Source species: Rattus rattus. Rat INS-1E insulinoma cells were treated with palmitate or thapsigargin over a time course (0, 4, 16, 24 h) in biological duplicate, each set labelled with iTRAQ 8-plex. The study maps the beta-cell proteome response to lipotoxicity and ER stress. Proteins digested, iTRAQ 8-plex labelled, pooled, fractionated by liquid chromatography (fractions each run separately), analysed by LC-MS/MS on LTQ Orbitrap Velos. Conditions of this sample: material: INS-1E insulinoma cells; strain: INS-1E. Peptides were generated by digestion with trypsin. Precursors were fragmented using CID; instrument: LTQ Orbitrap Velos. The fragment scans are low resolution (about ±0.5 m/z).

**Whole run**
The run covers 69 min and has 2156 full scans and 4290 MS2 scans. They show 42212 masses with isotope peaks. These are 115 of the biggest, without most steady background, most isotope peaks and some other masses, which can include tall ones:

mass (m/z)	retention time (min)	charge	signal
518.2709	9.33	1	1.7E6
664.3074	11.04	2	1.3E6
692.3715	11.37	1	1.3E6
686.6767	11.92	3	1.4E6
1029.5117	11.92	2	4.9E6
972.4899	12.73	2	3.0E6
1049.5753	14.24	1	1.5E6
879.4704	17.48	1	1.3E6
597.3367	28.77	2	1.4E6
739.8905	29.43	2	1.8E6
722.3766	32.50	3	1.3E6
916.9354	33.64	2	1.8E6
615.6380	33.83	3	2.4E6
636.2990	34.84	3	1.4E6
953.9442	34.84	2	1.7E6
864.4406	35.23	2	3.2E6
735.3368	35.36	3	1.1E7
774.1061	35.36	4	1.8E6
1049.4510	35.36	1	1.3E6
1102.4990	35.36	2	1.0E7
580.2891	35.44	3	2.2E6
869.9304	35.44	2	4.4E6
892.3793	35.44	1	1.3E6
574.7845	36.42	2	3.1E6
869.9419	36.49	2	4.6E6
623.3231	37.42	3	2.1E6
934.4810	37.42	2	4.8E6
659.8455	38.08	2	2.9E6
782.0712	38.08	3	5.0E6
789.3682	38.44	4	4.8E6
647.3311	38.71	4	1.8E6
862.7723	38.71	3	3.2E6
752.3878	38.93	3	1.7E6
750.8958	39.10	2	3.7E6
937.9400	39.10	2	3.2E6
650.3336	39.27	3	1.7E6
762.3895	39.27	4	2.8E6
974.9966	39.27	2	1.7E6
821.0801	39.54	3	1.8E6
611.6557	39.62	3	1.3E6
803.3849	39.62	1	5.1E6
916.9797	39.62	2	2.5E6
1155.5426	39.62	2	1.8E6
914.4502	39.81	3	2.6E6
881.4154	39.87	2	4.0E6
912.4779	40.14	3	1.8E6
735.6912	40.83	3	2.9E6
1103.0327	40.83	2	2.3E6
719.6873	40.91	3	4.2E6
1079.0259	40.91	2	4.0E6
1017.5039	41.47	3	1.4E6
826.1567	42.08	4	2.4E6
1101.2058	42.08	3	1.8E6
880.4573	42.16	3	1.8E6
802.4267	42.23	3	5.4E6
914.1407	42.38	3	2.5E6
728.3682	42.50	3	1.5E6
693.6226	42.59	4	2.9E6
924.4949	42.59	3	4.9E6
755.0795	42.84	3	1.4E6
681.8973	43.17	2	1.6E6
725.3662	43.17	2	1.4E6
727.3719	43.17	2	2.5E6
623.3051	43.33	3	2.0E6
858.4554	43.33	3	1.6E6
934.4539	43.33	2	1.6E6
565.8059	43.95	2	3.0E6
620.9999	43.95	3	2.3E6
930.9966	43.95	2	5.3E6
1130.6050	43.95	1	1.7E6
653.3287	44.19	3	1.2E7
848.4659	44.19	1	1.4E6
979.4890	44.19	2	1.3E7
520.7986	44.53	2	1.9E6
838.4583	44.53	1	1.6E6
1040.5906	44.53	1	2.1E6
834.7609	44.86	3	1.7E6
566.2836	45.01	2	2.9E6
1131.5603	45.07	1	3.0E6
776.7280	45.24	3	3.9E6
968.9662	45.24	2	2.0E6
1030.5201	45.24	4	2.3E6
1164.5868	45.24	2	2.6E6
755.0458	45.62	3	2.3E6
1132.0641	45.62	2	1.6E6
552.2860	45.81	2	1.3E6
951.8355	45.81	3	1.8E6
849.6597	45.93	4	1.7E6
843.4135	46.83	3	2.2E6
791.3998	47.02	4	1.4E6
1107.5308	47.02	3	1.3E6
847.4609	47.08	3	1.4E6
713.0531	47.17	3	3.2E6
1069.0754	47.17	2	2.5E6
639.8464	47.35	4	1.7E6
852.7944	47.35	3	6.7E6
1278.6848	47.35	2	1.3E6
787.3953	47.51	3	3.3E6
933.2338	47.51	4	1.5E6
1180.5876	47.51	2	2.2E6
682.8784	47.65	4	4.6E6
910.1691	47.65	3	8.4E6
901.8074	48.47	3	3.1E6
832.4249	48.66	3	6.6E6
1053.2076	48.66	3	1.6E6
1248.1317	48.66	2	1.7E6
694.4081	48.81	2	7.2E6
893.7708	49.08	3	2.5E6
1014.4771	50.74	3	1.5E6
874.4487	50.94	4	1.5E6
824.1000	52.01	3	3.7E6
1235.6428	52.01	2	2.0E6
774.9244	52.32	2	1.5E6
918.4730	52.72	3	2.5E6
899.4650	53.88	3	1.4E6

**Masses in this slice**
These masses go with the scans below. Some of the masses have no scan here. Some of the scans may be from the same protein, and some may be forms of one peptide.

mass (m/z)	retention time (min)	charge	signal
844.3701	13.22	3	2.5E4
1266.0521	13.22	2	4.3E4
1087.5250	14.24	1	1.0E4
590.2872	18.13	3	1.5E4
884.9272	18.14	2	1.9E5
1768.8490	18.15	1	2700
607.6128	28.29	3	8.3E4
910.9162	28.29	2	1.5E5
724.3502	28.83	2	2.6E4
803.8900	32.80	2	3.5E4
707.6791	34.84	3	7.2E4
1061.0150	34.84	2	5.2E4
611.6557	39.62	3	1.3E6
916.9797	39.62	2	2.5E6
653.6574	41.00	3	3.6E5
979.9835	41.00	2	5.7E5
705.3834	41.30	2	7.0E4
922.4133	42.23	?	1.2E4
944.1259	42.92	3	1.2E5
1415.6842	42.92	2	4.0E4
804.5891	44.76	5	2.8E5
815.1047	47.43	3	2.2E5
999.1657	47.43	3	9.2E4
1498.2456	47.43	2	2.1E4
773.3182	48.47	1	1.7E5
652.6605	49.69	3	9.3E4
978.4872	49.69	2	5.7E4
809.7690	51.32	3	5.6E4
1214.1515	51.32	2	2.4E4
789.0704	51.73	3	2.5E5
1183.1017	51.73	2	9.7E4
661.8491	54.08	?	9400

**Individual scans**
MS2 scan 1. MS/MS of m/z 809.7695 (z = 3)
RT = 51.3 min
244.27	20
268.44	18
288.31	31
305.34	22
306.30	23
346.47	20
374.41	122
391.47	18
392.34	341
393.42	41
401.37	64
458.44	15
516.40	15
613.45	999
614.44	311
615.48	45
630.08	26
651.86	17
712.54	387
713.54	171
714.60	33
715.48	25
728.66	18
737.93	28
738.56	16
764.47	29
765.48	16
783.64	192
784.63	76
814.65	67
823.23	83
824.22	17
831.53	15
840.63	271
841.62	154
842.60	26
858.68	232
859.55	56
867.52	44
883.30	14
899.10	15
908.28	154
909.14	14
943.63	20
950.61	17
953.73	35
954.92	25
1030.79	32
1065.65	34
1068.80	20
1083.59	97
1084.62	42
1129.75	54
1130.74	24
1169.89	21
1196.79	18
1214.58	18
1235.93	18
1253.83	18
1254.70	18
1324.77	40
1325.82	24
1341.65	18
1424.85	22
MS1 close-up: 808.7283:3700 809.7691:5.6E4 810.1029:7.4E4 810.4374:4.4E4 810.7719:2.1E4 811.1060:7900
Fragment assignments: 288.31 is y2+ +LR, 401.37 is y3+ +L, 516.40 is y4+ +D, 613.45 is y5+ +P, 712.54 is y6+ +V, 783.64 is y7+ +A, 840.63 is y8+ +G, 953.73 is y9+ +L, 1068.80 is y10+ +D, 1169.89 is y11+ +T, 392.34 is b1+ +[iTRAQ8plex]-S, 814.65 is b5+, 1030.79 is b7+ +SE, 1129.75 is b8+ +V, 737.93 is b11++ +ETD, 823.23 is b13++ +LG, 858.68 is b14++ +A, 908.28 is b15++ +V, 393.42 is b1+ M+1, 614.44 is y5+ M+1, 713.54 is y6+ M+1, 784.63 is y7+ M+1, 841.62 is y8+ M+1, 954.92 is y9+ M+1, 1130.74 is b8+ M+1
Proposed sequence: [iTRAQ8plex]-SPPEVSEVETDLGAVPDLLR
Assignment confidence: 0.99

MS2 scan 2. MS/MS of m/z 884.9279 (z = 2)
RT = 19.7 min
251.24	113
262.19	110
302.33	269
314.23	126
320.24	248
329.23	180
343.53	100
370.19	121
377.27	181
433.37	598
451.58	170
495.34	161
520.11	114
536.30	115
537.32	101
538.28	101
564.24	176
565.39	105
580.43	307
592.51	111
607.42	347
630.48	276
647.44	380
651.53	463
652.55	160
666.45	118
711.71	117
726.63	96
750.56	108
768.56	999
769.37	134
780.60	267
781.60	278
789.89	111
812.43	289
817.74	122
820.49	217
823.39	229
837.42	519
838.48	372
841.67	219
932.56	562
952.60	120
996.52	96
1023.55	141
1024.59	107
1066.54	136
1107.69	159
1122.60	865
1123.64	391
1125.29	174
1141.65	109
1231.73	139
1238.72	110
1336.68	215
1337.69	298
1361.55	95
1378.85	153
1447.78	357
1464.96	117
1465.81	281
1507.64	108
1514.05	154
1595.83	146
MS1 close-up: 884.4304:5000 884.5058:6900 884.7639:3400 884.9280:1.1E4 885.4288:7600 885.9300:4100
Fragment assignments: 262.19 is y2+ +SR, 607.42 is y5+ +SEE, 837.42 is y7+ +TE, 952.60 is y8+ +D, 1023.55 is y9+ +A, 1122.60 is y10+ +V, 1336.68 is y12+ +VD, 433.37 is b1+ +[iTRAQ8plex]-Q, 647.44 is b3+ +VD, 932.56 is b6+ +VAD, 1378.85 is b10+, 1507.64 is b11+ +E, 630.48 is b3-NH3+, 1231.73 is b9-H2O+, 1024.59 is y9+ M+1, 1123.64 is y10+ M+1
Proposed sequence: [iTRAQ8plex]-QVDVADTESEESR
Assignment confidence: 0.99

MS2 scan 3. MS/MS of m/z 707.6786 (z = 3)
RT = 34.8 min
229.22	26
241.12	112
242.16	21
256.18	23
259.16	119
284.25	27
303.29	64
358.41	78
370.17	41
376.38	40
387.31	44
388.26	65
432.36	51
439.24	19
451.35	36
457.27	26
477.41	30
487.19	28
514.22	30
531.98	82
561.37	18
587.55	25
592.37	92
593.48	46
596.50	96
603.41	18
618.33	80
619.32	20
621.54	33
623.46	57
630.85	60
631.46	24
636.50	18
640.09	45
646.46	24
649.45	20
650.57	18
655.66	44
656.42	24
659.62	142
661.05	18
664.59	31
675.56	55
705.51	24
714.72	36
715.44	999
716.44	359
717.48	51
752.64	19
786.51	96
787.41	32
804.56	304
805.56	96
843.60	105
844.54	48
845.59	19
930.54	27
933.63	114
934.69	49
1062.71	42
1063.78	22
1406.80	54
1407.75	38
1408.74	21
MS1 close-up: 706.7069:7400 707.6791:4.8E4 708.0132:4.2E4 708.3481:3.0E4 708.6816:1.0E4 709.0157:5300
Fragment assignments: 303.29 is y2+ +QR, 432.36 is y3+ +E, 561.37 is y4+ +E, 618.33 is y5+ +G, 715.44 is y6+ +P, 358.41 is y6++, 786.51 is y7+ +A, 843.60 is y8+ +G, 930.54 is y9+ +S, 376.38 is b1+ +[iTRAQ8plex]-A, 477.41 is b2+ +T, 592.37 is b3+ +D, 705.51 is b4+ +I, 804.56 is b5+ +V, 933.63 is b6+ +E, 1062.71 is b7+ +E, 531.98 is b7++, 596.50 is b8++ +E, 640.09 is b9++ +S, 1406.80 is b11+ +GA, 587.55 is b8-H2O++, 659.62 is y12++ or b10-H2O++, 593.48 is b3+ M+1, 619.32 is y5+ M+1, 716.44 is y6+ M+1, 787.41 is y7+ M+1, 805.56 is b5+ M+1, 844.54 is y8+ M+1, 934.69 is b6+ M+1, 1063.78 is b7+ M+1, 1407.75 is b11+ M+1
Proposed sequence: [iTRAQ8plex]-ATDIVEEESGAPGEEQR
Assignment confidence: 0.99

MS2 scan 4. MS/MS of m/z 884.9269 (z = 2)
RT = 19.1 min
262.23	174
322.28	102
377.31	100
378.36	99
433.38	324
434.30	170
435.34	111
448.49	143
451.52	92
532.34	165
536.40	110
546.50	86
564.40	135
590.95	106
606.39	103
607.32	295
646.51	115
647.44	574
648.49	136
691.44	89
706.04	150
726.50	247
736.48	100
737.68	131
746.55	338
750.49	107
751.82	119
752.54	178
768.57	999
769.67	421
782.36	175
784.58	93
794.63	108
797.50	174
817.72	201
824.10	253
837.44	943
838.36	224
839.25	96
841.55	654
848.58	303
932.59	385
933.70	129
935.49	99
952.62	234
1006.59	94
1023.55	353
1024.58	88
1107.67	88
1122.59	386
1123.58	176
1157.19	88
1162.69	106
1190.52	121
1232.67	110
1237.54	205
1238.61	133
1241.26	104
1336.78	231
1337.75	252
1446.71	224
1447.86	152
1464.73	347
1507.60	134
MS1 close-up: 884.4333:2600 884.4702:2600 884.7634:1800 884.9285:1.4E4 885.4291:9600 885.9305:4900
Same precursor as scan 2. Recurring here: scan 2's b6+, y2+, y5+, y7+, y8+, y9+, y10+ and y12+.
Fragment assignments: 262.23 is y2+ +SR, 607.32 is y5+ +SEE, 736.48 is y6+ +E, 837.44 is y7+ +T, 952.62 is y8+ +D, 1023.55 is y9+ +A, 1122.59 is y10+ +V, 1237.54 is y11+ +D, 1336.78 is y12+ +V, 433.38 is b1+ +[iTRAQ8plex]-Q, 532.34 is b2+ +V, 647.44 is b3+ +D, 746.55 is b4+ +V, 932.59 is b6+ +AD, 1162.69 is b8+ +TE, 935.49 is y8-NH3+, 1232.67 is b9-NH3+, 648.49 is b3+ M+1, 838.36 is y7+ M+1, 933.70 is b6+ M+1, 1024.58 is y9+ M+1, 1123.58 is y10+ M+1, 1238.61 is y11+ M+1
Proposed sequence: [iTRAQ8plex]-QVDVADTESEESR
Assignment confidence: 0.99

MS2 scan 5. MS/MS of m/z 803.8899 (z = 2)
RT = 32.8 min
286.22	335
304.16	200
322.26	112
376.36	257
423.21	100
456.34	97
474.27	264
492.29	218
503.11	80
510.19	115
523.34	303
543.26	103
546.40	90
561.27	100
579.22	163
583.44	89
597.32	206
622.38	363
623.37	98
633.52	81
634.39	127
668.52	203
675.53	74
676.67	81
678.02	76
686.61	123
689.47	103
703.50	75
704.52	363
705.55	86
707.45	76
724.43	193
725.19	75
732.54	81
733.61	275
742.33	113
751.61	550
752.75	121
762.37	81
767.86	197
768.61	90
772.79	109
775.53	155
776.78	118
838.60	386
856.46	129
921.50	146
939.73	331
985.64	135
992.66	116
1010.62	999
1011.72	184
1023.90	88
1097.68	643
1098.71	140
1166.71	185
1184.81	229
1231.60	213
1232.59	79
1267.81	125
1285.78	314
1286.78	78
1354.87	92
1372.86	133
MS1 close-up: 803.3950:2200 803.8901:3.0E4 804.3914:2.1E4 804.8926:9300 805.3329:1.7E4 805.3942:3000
Fragment assignments: 322.26 is y3+ +SES, 423.21 is y4+ +T, 510.19 is y5+ +S, 597.32 is y6+ +S, 668.52 is y7+ +A, 856.46 is y9+ +ST, 985.64 is y10+ +E, 1231.60 is y12+ +FV, 376.36 is b1+ +[iTRAQ8plex]-A, 523.34 is b2+ +F, 622.38 is b3+ +V, 751.61 is b4+ +E, 838.60 is b5+ +S, 939.73 is b6+ +T, 1010.62 is b7+ +A, 1097.68 is b8+ +S, 1184.81 is b9+ +S, 1285.78 is b10+ +T, 1372.86 is b11+ +S, 492.29 is y5-H2O+, 733.61 is b4-H2O+, 921.50 is b6-H2O+, 992.66 is b7-H2O+, 1166.71 is b9-H2O+, 1267.81 is b10-H2O+, 1354.87 is b11-H2O+, 623.37 is b3+ M+1, 752.75 is b4+ M+1, 1011.72 is b7+ M+1, 1098.71 is b8+ M+1, 1232.59 is y12+ M+1, 1286.78 is b10+ M+1
Proposed sequence: [iTRAQ8plex]-AFVESTASSTSES
Assignment confidence: 0.99

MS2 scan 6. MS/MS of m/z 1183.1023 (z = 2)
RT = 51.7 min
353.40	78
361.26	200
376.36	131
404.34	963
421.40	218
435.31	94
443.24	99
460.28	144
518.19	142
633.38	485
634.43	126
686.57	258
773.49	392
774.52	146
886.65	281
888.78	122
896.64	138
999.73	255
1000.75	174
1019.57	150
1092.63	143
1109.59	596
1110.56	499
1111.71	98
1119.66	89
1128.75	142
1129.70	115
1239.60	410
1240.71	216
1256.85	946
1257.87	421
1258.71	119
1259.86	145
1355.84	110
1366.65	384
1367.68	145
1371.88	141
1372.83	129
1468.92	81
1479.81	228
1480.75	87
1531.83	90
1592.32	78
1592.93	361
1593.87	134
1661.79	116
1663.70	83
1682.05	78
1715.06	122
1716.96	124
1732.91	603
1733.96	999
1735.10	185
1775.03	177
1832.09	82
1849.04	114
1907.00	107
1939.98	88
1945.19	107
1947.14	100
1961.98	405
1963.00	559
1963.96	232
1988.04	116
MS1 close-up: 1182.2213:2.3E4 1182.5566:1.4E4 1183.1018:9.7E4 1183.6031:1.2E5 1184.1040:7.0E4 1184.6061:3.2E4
Fragment assignments: 361.26 is y3+ +DAR, 460.28 is y4+ +V, 773.49 is y7+ +SLL, 886.65 is y8+ +L, 999.73 is y9+ +L, 1128.75 is y10+ +E, 1256.85 is y11+ +Q, 1371.88 is y12+ +D, 1531.83 is y13+ +C[Carbamidomethyl], 1732.91 is y15+ +SN, 1961.98 is y17+ +ND, 404.34 is b1+ +[iTRAQ8plex]-V, 633.38 is b3+ +ND, 1109.59 is b7+, 1366.65 is b9+ +QE, 1479.81 is b10+ +L, 1592.93 is b11+ +L, 443.24 is y4-NH3+, 1092.63 is b7-NH3+, 1661.79 is b12-H2O+, 1775.03 is b13-H2O+, 1988.04 is b15-NH3+, 376.36 is a1+, 686.57 is y6+ or y12++, 634.43 is b3+ M+1, 774.52 is y7+ M+1, 1000.75 is y9+ M+1, 1110.56 is b7+ M+1, 1129.70 is y10+ M+1, 1257.87 is y11+ M+1, 1367.68 is b9+ M+1, 1372.83 is y12+ M+1, 1480.75 is b10+ M+1, 1593.87 is b11+ M+1, 1963.00 is y17+ M+1
Proposed sequence: [iTRAQ8plex]-VNDSNC[Carbamidomethyl]DQELLSLLVDAR
Assignment confidence: 0.99

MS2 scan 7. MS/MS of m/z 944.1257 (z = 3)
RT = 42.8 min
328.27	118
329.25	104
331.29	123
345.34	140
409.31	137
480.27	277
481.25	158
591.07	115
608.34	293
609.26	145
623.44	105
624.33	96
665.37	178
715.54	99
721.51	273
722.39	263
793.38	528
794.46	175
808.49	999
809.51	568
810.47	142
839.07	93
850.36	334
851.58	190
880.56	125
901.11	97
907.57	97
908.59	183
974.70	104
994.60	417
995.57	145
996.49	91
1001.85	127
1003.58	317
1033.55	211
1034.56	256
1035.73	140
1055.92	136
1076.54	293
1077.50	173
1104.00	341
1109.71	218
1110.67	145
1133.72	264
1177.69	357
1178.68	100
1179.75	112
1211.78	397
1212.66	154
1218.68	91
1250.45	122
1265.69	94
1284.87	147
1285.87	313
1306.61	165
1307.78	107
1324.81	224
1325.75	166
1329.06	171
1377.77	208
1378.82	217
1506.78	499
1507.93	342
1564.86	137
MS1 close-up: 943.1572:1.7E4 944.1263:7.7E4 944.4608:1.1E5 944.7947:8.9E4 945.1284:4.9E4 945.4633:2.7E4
Fragment assignments: 409.31 is y3+ +FSR, 480.27 is y4+ +A, 608.34 is y5+ +Q, 721.51 is y6+ +L, 808.49 is y7+ +S, 907.57 is y8+ +V, 994.60 is y9+ +S, 1109.71 is y10+ +D, 1324.81 is y13+ +GGT, 665.37 is b4+, 793.38 is b6+ +GA, 850.36 is b7+ +G, 1076.54 is b9+ +PE, 1377.77 is b12+ +TSL, 1506.78 is b13+ +E, 1211.78 is b23++, 1177.69 is y24++ or b10+, 609.26 is y5+ M+1, 794.46 is b6+ M+1, 809.51 is y7+ M+1, 995.57 is y9+ M+1, 1077.50 is b9+ M+1, 1110.67 is y10+ M+1, 1325.75 is y13+ M+1, 1378.82 is b12+ M+1, 1507.93 is b13+ M+1
Proposed sequence: [iTRAQ8plex]-GDTSGAGPETSLEGGTDSVSLQAFSR
Assignment confidence: 0.99

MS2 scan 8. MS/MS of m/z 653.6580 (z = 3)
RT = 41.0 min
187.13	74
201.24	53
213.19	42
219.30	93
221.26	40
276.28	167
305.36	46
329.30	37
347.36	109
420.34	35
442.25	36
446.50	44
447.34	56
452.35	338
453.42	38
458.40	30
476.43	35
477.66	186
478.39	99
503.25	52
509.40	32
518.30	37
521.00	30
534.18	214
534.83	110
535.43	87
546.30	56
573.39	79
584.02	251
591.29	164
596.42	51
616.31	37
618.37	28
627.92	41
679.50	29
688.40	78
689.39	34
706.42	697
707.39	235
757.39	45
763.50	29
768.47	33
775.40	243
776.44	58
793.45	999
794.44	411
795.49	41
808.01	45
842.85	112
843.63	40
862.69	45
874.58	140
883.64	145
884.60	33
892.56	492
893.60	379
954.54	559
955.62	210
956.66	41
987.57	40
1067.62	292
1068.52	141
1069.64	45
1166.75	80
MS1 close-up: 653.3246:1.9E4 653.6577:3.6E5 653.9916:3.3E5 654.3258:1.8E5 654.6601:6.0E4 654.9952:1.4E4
Fragment assignments: 276.28 is y2+ +TR, 347.36 is y3+ +A, 476.43 is y4+ +E, 591.29 is y5+ +D, 706.42 is y6+ +D, 793.45 is y7+ +S, 892.56 is y8+ +V, 503.25 is y9++ +L, 452.35 is b1+ +[iTRAQ8plex]-F, 509.40 is b2+ +G, 768.47 is b5+ +STA, 883.64 is b6+ +D, 954.54 is b7+ +A, 1067.62 is b8+ +L, 534.18 is b8++, 1166.75 is b9+ +V, 584.02 is b9++, 842.85 is b14++, 329.30 is y3-H2O+, 458.40 is y4-H2O+, 573.39 is y5-H2O+, 688.40 is y6-H2O+, 775.40 is y7-H2O+, 987.57 is y9-H2O+, 679.50 is b4-H2O+, 453.42 is b1+ M+1, 707.39 is y6+ M+1, 794.44 is y7+ M+1, 884.60 is b6+ M+1, 955.62 is b7+ M+1, 1068.52 is b8+ M+1
Proposed sequence: [iTRAQ8plex]-FGSTADALVSDDEATR
Assignment confidence: 0.99

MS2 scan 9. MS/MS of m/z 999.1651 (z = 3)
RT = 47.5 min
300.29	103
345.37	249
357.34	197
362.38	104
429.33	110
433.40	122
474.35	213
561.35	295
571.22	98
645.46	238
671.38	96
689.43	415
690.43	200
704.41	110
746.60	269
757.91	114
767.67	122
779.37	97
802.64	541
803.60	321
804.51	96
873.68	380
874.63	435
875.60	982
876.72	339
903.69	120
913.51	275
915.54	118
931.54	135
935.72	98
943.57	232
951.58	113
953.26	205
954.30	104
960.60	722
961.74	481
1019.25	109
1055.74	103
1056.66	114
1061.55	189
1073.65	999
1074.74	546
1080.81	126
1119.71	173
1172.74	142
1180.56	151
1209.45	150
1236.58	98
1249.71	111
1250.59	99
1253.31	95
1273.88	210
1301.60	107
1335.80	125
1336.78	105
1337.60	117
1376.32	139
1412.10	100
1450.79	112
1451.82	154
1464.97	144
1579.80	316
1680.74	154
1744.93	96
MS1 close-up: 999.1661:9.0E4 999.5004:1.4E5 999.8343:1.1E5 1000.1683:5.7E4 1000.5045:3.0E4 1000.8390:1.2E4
Fragment assignments: 345.37 is y3+ +VAR, 474.35 is y4+ +E, 561.35 is y5+ +S, 689.43 is y6+ +Q, 802.64 is y7+ +I, 873.68 is y8+ +A, 960.60 is y9+ +S, 1073.65 is y10+ +L, 1172.74 is y11+ +V, 1273.88 is y12+ +T, 433.40 is b1+ +[iTRAQ8plex]-Q, 746.60 is b4+ +LAE, 875.60 is b5+ +E, 1119.71 is b7+ +PM[Oxidation], 1335.80 is b9+ +DT, 1450.79 is b10+ +D, 943.57 is y9-NH3+, 1055.74 is y10-H2O+, 1056.66 is y10-NH3+, 903.69 is b14-H2O++, 953.26 is b15-H2O++, 1209.45 is b20-H2O++, 690.43 is y6+ M+1, 803.60 is y7+ M+1, 876.72 is b5+ M+1, 961.74 is y9+ M+1, 1074.74 is y10+ M+1, 1336.78 is b9+ M+1
Proposed sequence: [iTRAQ8plex]-QLAEEPM[Oxidation]DTDQGSTVLSAIQSEVAR
Assignment confidence: 0.99

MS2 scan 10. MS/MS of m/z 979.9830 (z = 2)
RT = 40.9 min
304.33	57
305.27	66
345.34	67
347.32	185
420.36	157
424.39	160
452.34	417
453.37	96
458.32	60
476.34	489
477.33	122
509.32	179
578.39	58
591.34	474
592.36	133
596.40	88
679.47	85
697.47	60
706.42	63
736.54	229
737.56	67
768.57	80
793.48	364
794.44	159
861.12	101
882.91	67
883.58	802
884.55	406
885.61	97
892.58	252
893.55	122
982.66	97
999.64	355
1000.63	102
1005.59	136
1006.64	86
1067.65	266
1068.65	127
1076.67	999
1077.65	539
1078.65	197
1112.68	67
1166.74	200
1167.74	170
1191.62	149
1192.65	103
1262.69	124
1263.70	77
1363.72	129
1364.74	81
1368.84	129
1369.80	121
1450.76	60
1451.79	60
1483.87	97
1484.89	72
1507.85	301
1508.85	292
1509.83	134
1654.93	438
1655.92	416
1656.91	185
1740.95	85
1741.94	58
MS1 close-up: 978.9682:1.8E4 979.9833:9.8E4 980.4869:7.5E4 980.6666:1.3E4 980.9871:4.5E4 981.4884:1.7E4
Same neutral mass as scan 8, in a different charge state and at about the same time. The peaks in common include that scan's b8+, b9+, y3+, y4+, y5+, y6+, y7+ and y8+.
Fragment assignments: 347.32 is y3+ +ATR, 476.34 is y4+ +E, 591.34 is y5+ +D, 706.42 is y6+ +D, 793.48 is y7+ +S, 892.58 is y8+ +V, 1005.59 is y9+ +L, 1076.67 is y10+ +A, 1191.62 is y11+ +D, 1262.69 is y12+ +A, 1363.72 is y13+ +T, 1450.76 is y14+ +S, 1507.85 is y15+ +G, 452.34 is b1+ +[iTRAQ8plex]-F, 509.32 is b2+ +G, 596.40 is b3+ +S, 697.47 is b4+ +T, 768.57 is b5+ +A, 883.58 is b6+ +D, 1067.65 is b8+ +AL, 1166.74 is b9+ +V, 1368.84 is b11+ +SD, 1483.87 is b12+ +D, 458.32 is y4-H2O+, 578.39 is b3-H2O+, 679.47 is b4-H2O+, 424.39 is a1+, 453.37 is b1+ M+1, 477.33 is y4+ M+1, 592.36 is y5+ M+1, 794.44 is y7+ M+1, 884.55 is b6+ M+1, 893.55 is y8+ M+1, 1006.64 is y9+ M+1, 1068.65 is b8+ M+1, 1077.65 is y10+ M+1, 1167.74 is b9+ M+1, 1192.65 is y11+ M+1, 1263.70 is y12+ M+1, 1364.74 is y13+ M+1, 1369.80 is b11+ M+1, 1451.79 is y14+ M+1, 1484.89 is b12+ M+1, 1508.85 is y15+ M+1
Proposed sequence: [iTRAQ8plex]-FGSTADALVSDDEATR
Assignment confidence: 0.99

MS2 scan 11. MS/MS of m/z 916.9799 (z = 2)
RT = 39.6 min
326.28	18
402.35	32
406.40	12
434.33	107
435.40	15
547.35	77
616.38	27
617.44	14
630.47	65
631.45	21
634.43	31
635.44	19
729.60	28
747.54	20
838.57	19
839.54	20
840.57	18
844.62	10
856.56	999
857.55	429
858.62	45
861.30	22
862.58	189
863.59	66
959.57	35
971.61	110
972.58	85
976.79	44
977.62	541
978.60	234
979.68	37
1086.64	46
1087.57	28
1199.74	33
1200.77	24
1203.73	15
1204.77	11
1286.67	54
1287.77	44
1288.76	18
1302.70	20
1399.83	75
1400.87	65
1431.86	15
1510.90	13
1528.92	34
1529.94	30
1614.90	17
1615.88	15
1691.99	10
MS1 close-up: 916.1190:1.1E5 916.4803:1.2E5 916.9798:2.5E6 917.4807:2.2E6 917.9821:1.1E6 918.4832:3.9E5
Fragment assignments: 402.35 is y3+ +QVR, 630.47 is y5+ +VE, 856.56 is y7+ +PE, 971.61 is y8+ +D, 1086.64 is y9+ +D, 1199.74 is y10+ +L, 1286.67 is y11+ +S, 1399.83 is y12+ +L, 434.33 is b1+ +[iTRAQ8plex]-E, 547.35 is b2+ +L, 634.43 is b3+ +S, 747.54 is b4+ +L, 862.58 is b5+ +D, 977.62 is b6+ +D, 1203.73 is b8+ +PE, 1302.70 is b9+ +V, 1431.86 is b10+ +E, 838.57 is y7-H2O+, 839.54 is y7-NH3+, 616.38 is b3-H2O+, 729.60 is b4-H2O+, 959.57 is b6-H2O+, 406.40 is a1+, 435.40 is b1+ M+1, 617.44 is b3-H2O+ M+1, 631.45 is y5+ M+1, 857.55 is y7+ M+1, 863.59 is b5+ M+1, 972.58 is y8+ M+1, 978.60 is b6+ M+1, 1087.57 is y9+ M+1, 1200.77 is y10+ M+1, 1204.77 is b8+ M+1, 1287.77 is y11+ M+1, 1400.87 is y12+ M+1
Proposed sequence: [iTRAQ8plex]-ELSLDDPEVEQVR
Assignment confidence: 0.99

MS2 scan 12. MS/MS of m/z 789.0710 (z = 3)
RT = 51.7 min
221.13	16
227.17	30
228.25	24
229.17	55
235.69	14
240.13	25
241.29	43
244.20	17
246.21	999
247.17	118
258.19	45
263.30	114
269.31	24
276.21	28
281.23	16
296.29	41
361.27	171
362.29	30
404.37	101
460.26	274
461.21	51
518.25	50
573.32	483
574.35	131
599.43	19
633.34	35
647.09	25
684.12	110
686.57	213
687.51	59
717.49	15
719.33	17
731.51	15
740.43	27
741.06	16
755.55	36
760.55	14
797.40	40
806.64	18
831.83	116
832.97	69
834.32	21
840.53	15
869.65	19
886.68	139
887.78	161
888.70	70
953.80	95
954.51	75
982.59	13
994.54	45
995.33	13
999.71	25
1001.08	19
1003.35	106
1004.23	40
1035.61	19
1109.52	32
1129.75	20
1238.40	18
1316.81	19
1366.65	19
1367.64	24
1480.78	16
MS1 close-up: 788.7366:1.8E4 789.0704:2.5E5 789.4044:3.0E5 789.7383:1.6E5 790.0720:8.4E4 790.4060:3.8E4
The same neutral mass as scan 6, in a different charge state and at about the same time. Recurring here: scan 6's b1+, b3+, b7+, b9+, y3+, y4+, y8+ and y9+.
Fragment assignments: 246.21 is y2+ +AR, 361.27 is y3+ +D, 460.26 is y4+ +V, 573.32 is y5+ +L, 886.68 is y8+ +LSL, 999.71 is y9+ +L, 404.37 is b1+ +[iTRAQ8plex]-V, 518.25 is b2+ +N, 633.34 is b3+ +D, 834.32 is b5+ +SN, 994.54 is b6+ +C[Carbamidomethyl], 1109.52 is b7+ +D, 1366.65 is b9+ +QE, 684.12 is b9++, 740.43 is b10++ +L, 953.80 is b14++, 1003.35 is b15++ +V, 229.17 is y2-NH3+, 755.55 is y7-H2O+, 686.57 is y6+ or y12++, 362.29 is y3+ M+1, 461.21 is y4+ M+1, 574.35 is y5+ M+1
Proposed sequence: [iTRAQ8plex]-VNDSNC[Carbamidomethyl]DQELLSLLVDAR
Assignment confidence: 0.99

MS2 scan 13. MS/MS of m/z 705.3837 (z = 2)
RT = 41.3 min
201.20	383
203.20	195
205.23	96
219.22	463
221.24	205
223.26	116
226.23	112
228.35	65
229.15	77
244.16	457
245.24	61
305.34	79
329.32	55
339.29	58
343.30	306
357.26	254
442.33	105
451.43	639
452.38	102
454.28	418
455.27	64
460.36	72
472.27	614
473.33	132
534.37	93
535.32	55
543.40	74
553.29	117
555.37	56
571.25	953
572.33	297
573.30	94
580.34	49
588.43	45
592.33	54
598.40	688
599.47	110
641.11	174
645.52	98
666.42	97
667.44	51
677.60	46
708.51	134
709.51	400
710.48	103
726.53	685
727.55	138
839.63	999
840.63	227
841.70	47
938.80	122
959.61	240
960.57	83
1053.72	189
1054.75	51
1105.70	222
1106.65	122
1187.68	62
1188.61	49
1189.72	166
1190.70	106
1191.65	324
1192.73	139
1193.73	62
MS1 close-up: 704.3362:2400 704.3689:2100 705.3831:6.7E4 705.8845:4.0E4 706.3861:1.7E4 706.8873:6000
Fragment assignments: 451.43 is y1+ +K[iTRAQ8plex], 598.40 is y2+ +M[Oxidation], 726.53 is y3+ +Q, 839.63 is y4+ +L, 938.80 is y5+ +V, 1053.72 is y6+ +D, 641.11 is y9++ +GGL, 244.16 is b3+ +[Acetyl]-SGG, 357.26 is b4+ +L, 472.27 is b5+ +D, 571.25 is b6+ +V, 959.61 is b9+ +LQM[Oxidation], 580.34 is y2-H2O+, 708.51 is y3-H2O+, 709.51 is y3-NH3+, 226.23 is b3-H2O+, 339.29 is b4-H2O+, 454.28 is b5-H2O+, 553.29 is b6-H2O+, 666.42 is b7-H2O+, 329.32 is a4+, 543.40 is a6+, 452.38 is y1+ M+1, 473.33 is b5+ M+1, 572.33 is b6+ M+1, 599.47 is y2+ M+1, 710.48 is y3-NH3+ M+1, 727.55 is y3+ M+1, 840.63 is y4+ M+1, 960.57 is b9+ M+1, 1054.75 is y6+ M+1
Proposed sequence: [Acetyl]-SGGLDVLQM[Oxidation]K[iTRAQ8plex]
Assignment confidence: 0.99

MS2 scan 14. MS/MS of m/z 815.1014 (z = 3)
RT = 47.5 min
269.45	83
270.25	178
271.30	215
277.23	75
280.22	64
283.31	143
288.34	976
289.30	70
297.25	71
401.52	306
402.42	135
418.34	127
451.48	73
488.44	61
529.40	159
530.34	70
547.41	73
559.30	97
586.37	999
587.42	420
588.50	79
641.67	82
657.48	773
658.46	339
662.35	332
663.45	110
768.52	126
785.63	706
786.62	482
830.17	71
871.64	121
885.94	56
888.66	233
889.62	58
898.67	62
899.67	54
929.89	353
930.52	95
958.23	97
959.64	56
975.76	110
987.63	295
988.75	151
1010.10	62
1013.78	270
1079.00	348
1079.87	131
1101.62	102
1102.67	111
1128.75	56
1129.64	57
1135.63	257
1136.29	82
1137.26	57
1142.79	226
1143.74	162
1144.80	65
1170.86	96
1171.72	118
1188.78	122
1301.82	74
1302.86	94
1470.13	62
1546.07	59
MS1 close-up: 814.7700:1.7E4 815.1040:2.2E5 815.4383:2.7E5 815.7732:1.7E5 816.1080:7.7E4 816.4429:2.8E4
Fragment assignments: 288.34 is y2+ +LR, 401.52 is y3+ +L, 529.40 is y4+ +Q, 586.37 is y5+ +G, 657.48 is y6+ +A, 785.63 is y7+ +Q, 898.67 is y8+ +I, 1142.79 is y10+ +ED, 418.34 is b1+ +[iTRAQ8plex]-I, 547.41 is b2+ +E, 662.35 is b3+ +D, 888.66 is b5+ +PE, 987.63 is b6+ +V, 1101.62 is b7+ +N, 1188.78 is b8+ +S, 1301.82 is b9+ +I, 1546.07 is b11+ +ED, 830.17 is b12++ +I, 929.89 is b14++ +QA, 958.23 is b15++ +G, 1079.00 is b17++ +QL, 270.25 is y2-H2O+, 271.30 is y2-NH3+, 768.52 is y7-NH3+, 1171.72 is b8-NH3+, 959.64 is a6+, 1013.78 is y9+ or y18++, 530.34 is y4+ M+1, 587.42 is y5+ M+1, 658.46 is y6+ M+1, 663.45 is b3+ M+1, 889.62 is b5+ M+1, 988.75 is b6+ M+1, 1143.74 is y10+ M+1
Proposed sequence: [iTRAQ8plex]-IEDPEVNSIEDIQAGQLLR
Assignment confidence: 0.99

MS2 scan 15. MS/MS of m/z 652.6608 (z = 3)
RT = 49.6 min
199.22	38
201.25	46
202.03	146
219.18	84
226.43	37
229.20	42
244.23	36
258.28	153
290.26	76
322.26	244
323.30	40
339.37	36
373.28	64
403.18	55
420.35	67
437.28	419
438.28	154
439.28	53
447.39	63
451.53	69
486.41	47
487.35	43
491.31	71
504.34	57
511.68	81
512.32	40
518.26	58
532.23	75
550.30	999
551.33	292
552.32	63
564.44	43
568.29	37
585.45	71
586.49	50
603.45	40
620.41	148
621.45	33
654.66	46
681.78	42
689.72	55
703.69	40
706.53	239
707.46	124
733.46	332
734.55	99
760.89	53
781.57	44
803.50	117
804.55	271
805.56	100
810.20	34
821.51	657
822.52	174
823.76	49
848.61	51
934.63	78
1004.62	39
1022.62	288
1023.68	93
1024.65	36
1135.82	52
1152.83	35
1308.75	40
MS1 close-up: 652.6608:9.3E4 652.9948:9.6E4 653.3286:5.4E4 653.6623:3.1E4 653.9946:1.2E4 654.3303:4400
Fragment assignments: 322.26 is y2+ +M[Oxidation]R, 437.28 is y3+ +D, 219.18 is y3++, 550.30 is y4+ +L, 706.53 is y6+ +GV, 821.51 is y7+ +D, 934.63 is y8+ +I, 420.35 is b1+ +[iTRAQ8plex]-D, 491.31 is b2+ +A, 620.41 is b3+ +E, 804.55 is b5+ +LA, 1022.62 is b6+ +W[Dioxidation], 1135.82 is b7+ +I, 654.66 is b9++ +DG, 803.50 is y7-H2O+, 1004.62 is b6-H2O+, 733.46 is b4+ or y12++, 438.28 is y3+ M+1, 551.33 is y4+ M+1, 621.45 is b3+ M+1, 707.46 is y6+ M+1, 805.56 is b5+ M+1, 822.52 is y7+ M+1, 1023.68 is b6+ M+1
Proposed sequence: [iTRAQ8plex]-DAELAW[Dioxidation]IDGVLDM[Oxidation]R
Assignment confidence: 0.90

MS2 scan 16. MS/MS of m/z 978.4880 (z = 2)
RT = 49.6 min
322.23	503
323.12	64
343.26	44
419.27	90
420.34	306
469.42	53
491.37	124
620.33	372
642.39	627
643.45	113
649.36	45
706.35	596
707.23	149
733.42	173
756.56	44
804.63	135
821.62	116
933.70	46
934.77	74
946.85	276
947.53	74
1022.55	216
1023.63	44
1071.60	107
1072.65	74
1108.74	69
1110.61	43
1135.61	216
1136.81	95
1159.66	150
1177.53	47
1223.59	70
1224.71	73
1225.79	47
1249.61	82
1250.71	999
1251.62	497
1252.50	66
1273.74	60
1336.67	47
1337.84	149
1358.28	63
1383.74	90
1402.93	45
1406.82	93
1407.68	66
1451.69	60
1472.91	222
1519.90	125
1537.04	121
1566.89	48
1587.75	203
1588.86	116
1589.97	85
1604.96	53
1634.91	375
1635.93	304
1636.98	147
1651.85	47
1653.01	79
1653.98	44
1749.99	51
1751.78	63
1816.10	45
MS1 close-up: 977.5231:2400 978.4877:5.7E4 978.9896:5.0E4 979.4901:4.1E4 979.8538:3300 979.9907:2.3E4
The same neutral mass as scan 15, in a different charge state and at about the same time. Recurring here: scan 15's b2+, b3+, b5+, b6+, b7+, y2+, y6+ and y7+.
Fragment assignments: 322.23 is y2+ +M[Oxidation]R, 649.36 is y5+ +VLD, 706.35 is y6+ +G, 821.62 is y7+ +D, 1223.59 is y10+ +AW[Dioxidation]I, 1336.67 is y11+ +L, 1537.04 is y13+ +AE, 420.34 is b1+ +[iTRAQ8plex]-D, 491.37 is b2+ +A, 620.33 is b3+ +E, 733.42 is b4+ +L, 804.63 is b5+ +A, 1022.55 is b6+ +W[Dioxidation], 1135.61 is b7+ +I, 1250.71 is b8+ +D, 1406.82 is b10+ +GV, 1519.90 is b11+ +L, 1634.91 is b12+ +D, 419.27 is y3-H2O+, 707.23 is y6+ M+1, 1023.63 is b6+ M+1, 1251.62 is b8+ M+1, 1407.68 is b10+ M+1, 1635.93 is b12+ M+1
Proposed sequence: [iTRAQ8plex]-DAELAW[Dioxidation]IDGVLDM[Oxidation]R
Assignment confidence: 0.90

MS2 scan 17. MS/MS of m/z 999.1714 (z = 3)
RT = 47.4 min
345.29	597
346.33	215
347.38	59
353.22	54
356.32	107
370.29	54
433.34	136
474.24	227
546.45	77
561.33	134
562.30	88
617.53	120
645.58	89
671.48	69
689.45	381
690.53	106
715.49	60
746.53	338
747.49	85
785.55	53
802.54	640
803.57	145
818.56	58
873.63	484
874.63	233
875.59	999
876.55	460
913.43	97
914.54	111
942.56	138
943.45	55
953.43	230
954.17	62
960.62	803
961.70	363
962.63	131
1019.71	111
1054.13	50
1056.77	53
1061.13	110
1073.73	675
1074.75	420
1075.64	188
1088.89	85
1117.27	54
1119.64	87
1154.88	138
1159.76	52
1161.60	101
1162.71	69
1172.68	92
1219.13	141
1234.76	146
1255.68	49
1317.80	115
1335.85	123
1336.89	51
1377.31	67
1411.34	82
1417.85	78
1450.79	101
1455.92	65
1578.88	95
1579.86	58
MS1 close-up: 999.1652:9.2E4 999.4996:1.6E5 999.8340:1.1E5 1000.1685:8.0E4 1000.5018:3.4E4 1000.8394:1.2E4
The same precursor as scan 9 and at about the same time. Shared peaks include scan 9's y4+, y5+, y6+, y7+, y8+, y9+, y10+ and y11+.
Fragment assignments: 345.29 is y3+ +VAR, 474.24 is y4+ +E, 561.33 is y5+ +S, 689.45 is y6+ +Q, 802.54 is y7+ +I, 873.63 is y8+ +A, 960.62 is y9+ +S, 1073.73 is y10+ +L, 1172.68 is y11+ +V, 1417.85 is y14+ +GST, 1061.13 is y20++, 433.34 is b1+ +[iTRAQ8plex]-Q, 546.45 is b2+ +L, 617.53 is b3+ +A, 746.53 is b4+ +E, 875.59 is b5+ +E, 1119.64 is b7+ +PM[Oxidation], 1234.76 is b8+ +D, 1335.85 is b9+ +T, 1450.79 is b10+ +D, 1578.88 is b11+ +Q, 818.56 is b12++ +G, 1411.34 is b24++, 671.48 is y6-H2O+, 785.55 is y7-NH3+, 942.56 is y9-H2O+, 1056.77 is y10-NH3+, 1088.89 is b18-H2O++, 690.53 is y6+ M+1, 747.49 is b4+ M+1, 803.57 is y7+ M+1, 874.63 is y8+ M+1, 876.55 is b5+ M+1, 943.45 is y9-H2O+ M+1, 961.70 is y9+ M+1, 1074.75 is y10+ M+1, 1336.89 is b9+ M+1, 1579.86 is b11+ M+1
Proposed sequence: [iTRAQ8plex]-QLAEEPM[Oxidation]DTDQGSTVLSAIQSEVAR
Assignment confidence: 0.90

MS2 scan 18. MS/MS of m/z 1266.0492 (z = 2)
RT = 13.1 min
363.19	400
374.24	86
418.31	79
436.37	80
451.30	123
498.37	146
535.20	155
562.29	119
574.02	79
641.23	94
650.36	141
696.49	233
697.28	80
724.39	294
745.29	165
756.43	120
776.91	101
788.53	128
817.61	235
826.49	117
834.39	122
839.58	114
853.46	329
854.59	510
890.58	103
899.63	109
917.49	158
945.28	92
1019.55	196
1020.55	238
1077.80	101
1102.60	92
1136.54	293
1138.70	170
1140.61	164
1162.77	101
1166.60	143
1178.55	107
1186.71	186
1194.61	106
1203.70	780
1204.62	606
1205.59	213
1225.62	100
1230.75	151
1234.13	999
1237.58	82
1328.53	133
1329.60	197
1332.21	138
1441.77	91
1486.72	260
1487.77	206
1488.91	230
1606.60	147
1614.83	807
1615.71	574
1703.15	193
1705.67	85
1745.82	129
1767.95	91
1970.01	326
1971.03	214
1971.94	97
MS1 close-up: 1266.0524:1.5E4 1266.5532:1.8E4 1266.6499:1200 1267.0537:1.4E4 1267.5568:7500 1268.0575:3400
Fragment assignments: 363.19 is y3+ +STR, 650.36 is y6+ +ATD, 834.39 is y8+ +SP, 1019.55 is y10+ +GQ, 1203.70 is y12+ +PS, 1486.72 is y15+ +GPE, 1614.83 is y17+ +GA, 1970.01 is y20+ +PEE, 562.29 is b4+, 788.53 is b6+ +PE, 917.49 is b7+ +E, 1102.60 is b10+ +GAG, 1328.53 is b12+ +PE, 1162.77 is y23-H2O++, 1204.62 is y12+ M+1, 1487.77 is y15+ M+1, 1615.71 is y17+ M+1, 1971.03 is y20+ M+1
Proposed sequence: [Acetyl]-M[Oxidation]ERSPEEGAGPEPSGQSPATDSTR
Assignment confidence: 0.99

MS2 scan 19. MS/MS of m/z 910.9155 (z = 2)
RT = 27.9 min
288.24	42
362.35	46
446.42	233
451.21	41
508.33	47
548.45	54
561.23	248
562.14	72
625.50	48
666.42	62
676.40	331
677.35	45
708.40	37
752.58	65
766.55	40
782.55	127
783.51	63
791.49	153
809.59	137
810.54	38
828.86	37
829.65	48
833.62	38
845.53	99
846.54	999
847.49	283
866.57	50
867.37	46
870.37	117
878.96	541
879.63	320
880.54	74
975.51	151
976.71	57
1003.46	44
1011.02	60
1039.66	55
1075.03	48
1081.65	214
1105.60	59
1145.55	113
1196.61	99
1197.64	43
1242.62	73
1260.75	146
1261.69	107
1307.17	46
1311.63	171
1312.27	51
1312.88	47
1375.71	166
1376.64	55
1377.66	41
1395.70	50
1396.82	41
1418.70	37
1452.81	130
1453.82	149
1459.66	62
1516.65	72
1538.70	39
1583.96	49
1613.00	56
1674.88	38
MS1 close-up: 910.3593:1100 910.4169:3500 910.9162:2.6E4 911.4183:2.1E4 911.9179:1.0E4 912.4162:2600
Fragment assignments: 288.24 is y2+ +IR, 446.42 is y4+ +SA, 561.23 is y5+ +D, 676.40 is y6+ +D, 791.49 is y7+ +D, 1039.66 is y9+ +M[Oxidation]T, 1459.66 is y13+, 362.35 is b1+ +[iTRAQ8plex]-G, 782.55 is b5+, 1145.55 is b8+ +M[Oxidation]TD, 1260.75 is b9+ +D, 1375.71 is b10+ +D, 1242.62 is b9-H2O+, 625.50 is a4+, 562.14 is y5+ M+1, 677.35 is y6+ M+1, 783.51 is b5+ M+1, 1261.69 is b9+ M+1, 1376.64 is b10+ M+1
Proposed sequence: [iTRAQ8plex]-GGSFEM[Oxidation]TDDDSAIR
Assignment confidence: 0.99

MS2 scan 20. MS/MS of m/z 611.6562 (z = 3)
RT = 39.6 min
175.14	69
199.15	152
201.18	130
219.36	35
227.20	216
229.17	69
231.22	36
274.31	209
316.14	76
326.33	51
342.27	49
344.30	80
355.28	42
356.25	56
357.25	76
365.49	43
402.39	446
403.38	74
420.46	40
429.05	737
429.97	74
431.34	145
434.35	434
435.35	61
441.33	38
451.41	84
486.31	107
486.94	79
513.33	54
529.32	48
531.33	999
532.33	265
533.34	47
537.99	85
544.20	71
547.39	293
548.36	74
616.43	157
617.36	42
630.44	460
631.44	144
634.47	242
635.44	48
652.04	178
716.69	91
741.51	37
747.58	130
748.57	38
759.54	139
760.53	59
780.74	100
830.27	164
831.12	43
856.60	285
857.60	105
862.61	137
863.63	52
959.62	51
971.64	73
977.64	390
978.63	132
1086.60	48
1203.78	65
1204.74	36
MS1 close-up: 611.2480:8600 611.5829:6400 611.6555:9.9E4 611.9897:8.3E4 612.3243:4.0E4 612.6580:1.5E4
Same neutral mass as scan 11, at another charge and at about the same time. Shared peaks include that scan's b5+, b6+, b8+, y3+, y5+, y7+, y8+ and y9+.
Fragment assignments: 175.14 is y1+ +R, 274.31 is y2+ +V, 402.39 is y3+ +Q, 531.33 is y4+ +E, 630.44 is y5+ +V, 759.54 is y6+ +E, 856.60 is y7+ +P, 429.05 is y7++, 971.64 is y8+ +D, 486.31 is y8++, 1086.60 is y9+ +D, 434.35 is b1+ +[iTRAQ8plex]-E, 547.39 is b2+ +L, 634.47 is b3+ +S, 747.58 is b4+ +L, 862.61 is b5+ +D, 977.64 is b6+ +D, 537.99 is b7++ +P, 1203.78 is b8+ +E, 652.04 is b9++ +V, 716.69 is b10++ +E, 780.74 is b11++ +Q, 830.27 is b12++ +V, 513.33 is y4-H2O+, 741.51 is y6-H2O+, 616.43 is b3-H2O+, 959.62 is b6-H2O+, 403.38 is y3+ M+1, 435.35 is b1+ M+1, 532.33 is y4+ M+1, 548.36 is b2+ M+1, 617.36 is b3-H2O+ M+1, 631.44 is y5+ M+1, 635.44 is b3+ M+1, 748.57 is b4+ M+1, 760.53 is y6+ M+1, 857.60 is y7+ M+1, 863.63 is b5+ M+1, 978.63 is b6+ M+1, 1204.74 is b8+ M+1
Proposed sequence: [iTRAQ8plex]-ELSLDDPEVEQVR
Assignment confidence: 0.99

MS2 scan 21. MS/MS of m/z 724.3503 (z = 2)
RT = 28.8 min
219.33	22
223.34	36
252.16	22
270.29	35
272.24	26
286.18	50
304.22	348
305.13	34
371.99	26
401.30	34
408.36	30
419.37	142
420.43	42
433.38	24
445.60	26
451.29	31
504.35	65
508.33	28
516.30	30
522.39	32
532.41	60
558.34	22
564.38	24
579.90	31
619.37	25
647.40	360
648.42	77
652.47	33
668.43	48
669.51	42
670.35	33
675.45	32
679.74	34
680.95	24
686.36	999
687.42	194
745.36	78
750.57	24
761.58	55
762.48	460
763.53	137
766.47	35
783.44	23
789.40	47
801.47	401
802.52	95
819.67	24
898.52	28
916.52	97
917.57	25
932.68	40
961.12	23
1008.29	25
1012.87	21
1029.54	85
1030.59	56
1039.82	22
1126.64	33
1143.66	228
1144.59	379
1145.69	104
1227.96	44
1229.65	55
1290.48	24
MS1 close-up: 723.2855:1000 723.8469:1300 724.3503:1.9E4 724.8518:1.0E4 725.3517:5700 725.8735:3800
Fragment assignments: 304.22 is y2+ +ER, 516.30 is y4+ +DD[Dehydrated], 686.36 is y6+ +GI, 801.47 is y7+ +D, 916.52 is y8+ +D, 1029.54 is y9+ +L, 419.37 is b1+ +[iTRAQ8plex]-N, 532.41 is b2+ +L, 647.40 is b3+ +D, 762.48 is b4+ +D, 932.68 is b6+ +GI, 1144.59 is b8+ +DD[Dehydrated], 286.18 is y2-H2O+, 668.43 is y6-H2O+, 783.44 is y7-H2O+, 898.52 is y8-H2O+, 745.36 is b4-NH3+, 1126.64 is b8-H2O+, 504.35 is a2+, 619.37 is a3+, 420.43 is b1+ M+1, 648.42 is b3+ M+1, 687.42 is y6+ M+1, 763.53 is b4+ M+1, 802.52 is y7+ M+1, 917.57 is y8+ M+1, 1145.69 is b8+ M+1
Proposed sequence: [iTRAQ8plex]-NLDDGIDD[Dehydrated]ER
Assignment confidence: 0.85
Also possible: [iTRAQ8plex]-NLDDGID[Dehydrated]DER (confidence 0.05)
Too few site-determining ions to place the modification firmly.

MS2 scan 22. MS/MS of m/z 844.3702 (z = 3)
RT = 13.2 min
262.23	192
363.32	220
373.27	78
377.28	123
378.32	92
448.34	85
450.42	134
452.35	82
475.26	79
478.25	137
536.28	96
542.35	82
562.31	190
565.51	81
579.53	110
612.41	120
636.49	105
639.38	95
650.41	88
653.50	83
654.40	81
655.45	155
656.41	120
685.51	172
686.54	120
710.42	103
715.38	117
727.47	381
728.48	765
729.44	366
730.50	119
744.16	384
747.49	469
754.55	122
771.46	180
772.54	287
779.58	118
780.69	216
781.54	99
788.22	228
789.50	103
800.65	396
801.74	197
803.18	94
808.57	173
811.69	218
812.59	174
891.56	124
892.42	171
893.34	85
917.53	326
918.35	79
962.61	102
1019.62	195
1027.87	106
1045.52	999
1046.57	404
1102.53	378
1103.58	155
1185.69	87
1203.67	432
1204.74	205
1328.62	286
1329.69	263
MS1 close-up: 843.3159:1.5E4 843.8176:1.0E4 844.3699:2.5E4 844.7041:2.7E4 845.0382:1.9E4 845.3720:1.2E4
The same neutral mass as scan 18, at another charge and at about the same time. Recurring here: scan 18's b4+, b7+, b10+, b12+, y3+, y6+, y10+ and y12+.
Fragment assignments: 363.32 is y3+ +STR, 478.25 is y4+ +D, 650.41 is y6+ +AT, 747.49 is y7+ +P, 962.61 is y9+ +QS, 1019.62 is y10+ +G, 1203.67 is y12+ +PS, 715.38 is y14++ +PE, 744.16 is y15++ +G, 779.58 is y16++ +A, 475.26 is b3+ +[Acetyl]-M[Oxidation]ER, 562.31 is b4+ +S, 917.53 is b7+ +PEE, 1045.52 is b9+ +GA, 1102.53 is b10+ +G, 1328.62 is b12+ +PE, 1027.87 is b20++, 1185.69 is y12-H2O+, 918.35 is b7+ M+1, 1046.57 is b9+ M+1, 1103.58 is b10+ M+1, 1204.74 is y12+ M+1, 1329.69 is b12+ M+1
Proposed sequence: [Acetyl]-M[Oxidation]ERSPEEGAGPEPSGQSPATDSTR
Assignment confidence: 0.99

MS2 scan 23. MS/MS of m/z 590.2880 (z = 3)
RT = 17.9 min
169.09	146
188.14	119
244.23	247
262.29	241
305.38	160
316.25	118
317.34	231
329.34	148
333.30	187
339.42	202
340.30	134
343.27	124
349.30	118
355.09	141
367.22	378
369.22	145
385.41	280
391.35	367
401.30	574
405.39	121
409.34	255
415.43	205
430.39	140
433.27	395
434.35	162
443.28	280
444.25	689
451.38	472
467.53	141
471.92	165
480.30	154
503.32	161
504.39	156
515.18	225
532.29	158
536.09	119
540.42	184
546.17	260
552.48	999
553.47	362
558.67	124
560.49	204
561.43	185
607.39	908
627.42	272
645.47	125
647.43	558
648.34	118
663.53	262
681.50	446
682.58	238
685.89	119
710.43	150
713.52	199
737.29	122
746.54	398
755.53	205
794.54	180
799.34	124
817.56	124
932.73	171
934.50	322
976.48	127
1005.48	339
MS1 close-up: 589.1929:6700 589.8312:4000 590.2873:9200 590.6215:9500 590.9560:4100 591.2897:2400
The same neutral mass as scan 2, in a different charge state, but 2 min earlier. Shared peaks include that scan's b1+, b3+, b6+, y2+ and y5+.
Fragment assignments: 262.29 is y2+ +SR, 391.35 is y3+ +E, 607.39 is y5+ +SE, 433.27 is b1+ +[iTRAQ8plex]-Q, 647.43 is b3+ +VD, 746.54 is b4+ +V, 817.56 is b5+ +A, 932.73 is b6+ +D, 244.23 is y2-H2O+, 405.39 is a1+, 503.32 is y4-NH3+ or y9-H2O++, 434.35 is b1+ M+1, 648.34 is b3+ M+1
Proposed sequence: [iTRAQ8plex]-QVDVADTESEESR
Assignment confidence: 0.99

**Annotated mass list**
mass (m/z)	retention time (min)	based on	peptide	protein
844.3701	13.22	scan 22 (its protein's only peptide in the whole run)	[Acetyl]-M[Oxidation]ERSPEEGAGPEPSGQSPATDSTR	Esyt1 (rests on one peptide)
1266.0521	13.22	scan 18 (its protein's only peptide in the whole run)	[Acetyl]-M[Oxidation]ERSPEEGAGPEPSGQSPATDSTR	Esyt1 (rests on one peptide)
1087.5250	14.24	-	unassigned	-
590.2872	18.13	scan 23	[iTRAQ8plex]-QVDVADTESEESR	Nbas
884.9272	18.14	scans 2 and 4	[iTRAQ8plex]-QVDVADTESEESR	Nbas
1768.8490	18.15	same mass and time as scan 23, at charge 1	[iTRAQ8plex]-QVDVADTESEESR	Nbas
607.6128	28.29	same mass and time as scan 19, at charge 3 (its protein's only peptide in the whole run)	[iTRAQ8plex]-GGSFEM[Oxidation]TDDDSAIR	Dhx30 (rests on one peptide)
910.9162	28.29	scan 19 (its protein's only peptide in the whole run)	[iTRAQ8plex]-GGSFEM[Oxidation]TDDDSAIR	Dhx30 (rests on one peptide)
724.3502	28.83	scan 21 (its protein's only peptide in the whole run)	[iTRAQ8plex]-NLDDGIDD[Dehydrated]ER (site uncertain)	Pabpc1 (rests on one peptide)
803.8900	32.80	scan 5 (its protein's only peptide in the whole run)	[iTRAQ8plex]-AFVESTASSTSES	Rgs17 (rests on one peptide)
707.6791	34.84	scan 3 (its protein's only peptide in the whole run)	[iTRAQ8plex]-ATDIVEEESGAPGEEQR	Dhx16 (rests on one peptide)
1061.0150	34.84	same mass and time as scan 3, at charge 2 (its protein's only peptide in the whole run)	[iTRAQ8plex]-ATDIVEEESGAPGEEQR	Dhx16 (rests on one peptide)
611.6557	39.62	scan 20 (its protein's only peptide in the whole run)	[iTRAQ8plex]-ELSLDDPEVEQVR	Aarsd1 (rests on one peptide)
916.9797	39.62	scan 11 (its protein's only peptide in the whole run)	[iTRAQ8plex]-ELSLDDPEVEQVR	Aarsd1 (rests on one peptide)
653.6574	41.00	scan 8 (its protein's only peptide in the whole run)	[iTRAQ8plex]-FGSTADALVSDDEATR	Mia3 (rests on one peptide)
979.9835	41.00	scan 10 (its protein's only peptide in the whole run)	[iTRAQ8plex]-FGSTADALVSDDEATR	Mia3 (rests on one peptide)
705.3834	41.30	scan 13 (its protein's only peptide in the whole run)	[Acetyl]-SGGLDVLQM[Oxidation]K[iTRAQ8plex]	Rpsa (rests on one peptide)
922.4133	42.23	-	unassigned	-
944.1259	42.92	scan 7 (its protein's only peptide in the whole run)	[iTRAQ8plex]-GDTSGAGPETSLEGGTDSVSLQAFSR	Rbm10 (rests on one peptide)
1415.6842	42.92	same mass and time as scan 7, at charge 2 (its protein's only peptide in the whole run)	[iTRAQ8plex]-GDTSGAGPETSLEGGTDSVSLQAFSR	Rbm10 (rests on one peptide)
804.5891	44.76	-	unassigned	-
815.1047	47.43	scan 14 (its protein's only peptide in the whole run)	[iTRAQ8plex]-IEDPEVNSIEDIQAGQLLR	Pdcd11 (rests on one peptide)
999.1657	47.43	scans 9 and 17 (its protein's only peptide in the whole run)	[iTRAQ8plex]-QLAEEPM[Oxidation]DTDQGSTVLSAIQSEVAR	Uchl5 (rests on one peptide)
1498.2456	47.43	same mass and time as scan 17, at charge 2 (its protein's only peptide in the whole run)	[iTRAQ8plex]-QLAEEPM[Oxidation]DTDQGSTVLSAIQSEVAR	Uchl5 (rests on one peptide)
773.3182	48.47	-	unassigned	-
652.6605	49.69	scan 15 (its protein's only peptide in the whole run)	[iTRAQ8plex]-DAELAW[Dioxidation]IDGVLDM[Oxidation]R	Cpsf2 (rests on one peptide)
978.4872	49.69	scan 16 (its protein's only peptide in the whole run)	[iTRAQ8plex]-DAELAW[Dioxidation]IDGVLDM[Oxidation]R	Cpsf2 (rests on one peptide)
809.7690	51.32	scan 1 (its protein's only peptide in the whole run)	[iTRAQ8plex]-SPPEVSEVETDLGAVPDLLR	Rab3gap2 (rests on one peptide)
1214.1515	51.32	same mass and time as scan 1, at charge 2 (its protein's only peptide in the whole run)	[iTRAQ8plex]-SPPEVSEVETDLGAVPDLLR	Rab3gap2 (rests on one peptide)
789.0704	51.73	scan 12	[iTRAQ8plex]-VNDSNC[Carbamidomethyl]DQELLSLLVDAR	Nbas
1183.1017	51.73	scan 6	[iTRAQ8plex]-VNDSNC[Carbamidomethyl]DQELLSLLVDAR	Nbas
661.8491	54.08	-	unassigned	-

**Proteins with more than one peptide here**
- Scans 2, 4, 6, 12 and 23: 2 peptides of NBAS subunit of NRZ tethering complex (Nbas, F1M0U5, Rattus norvegicus). These scans cover residues 2166-2178 and 2303-2320 of its 2393 residues.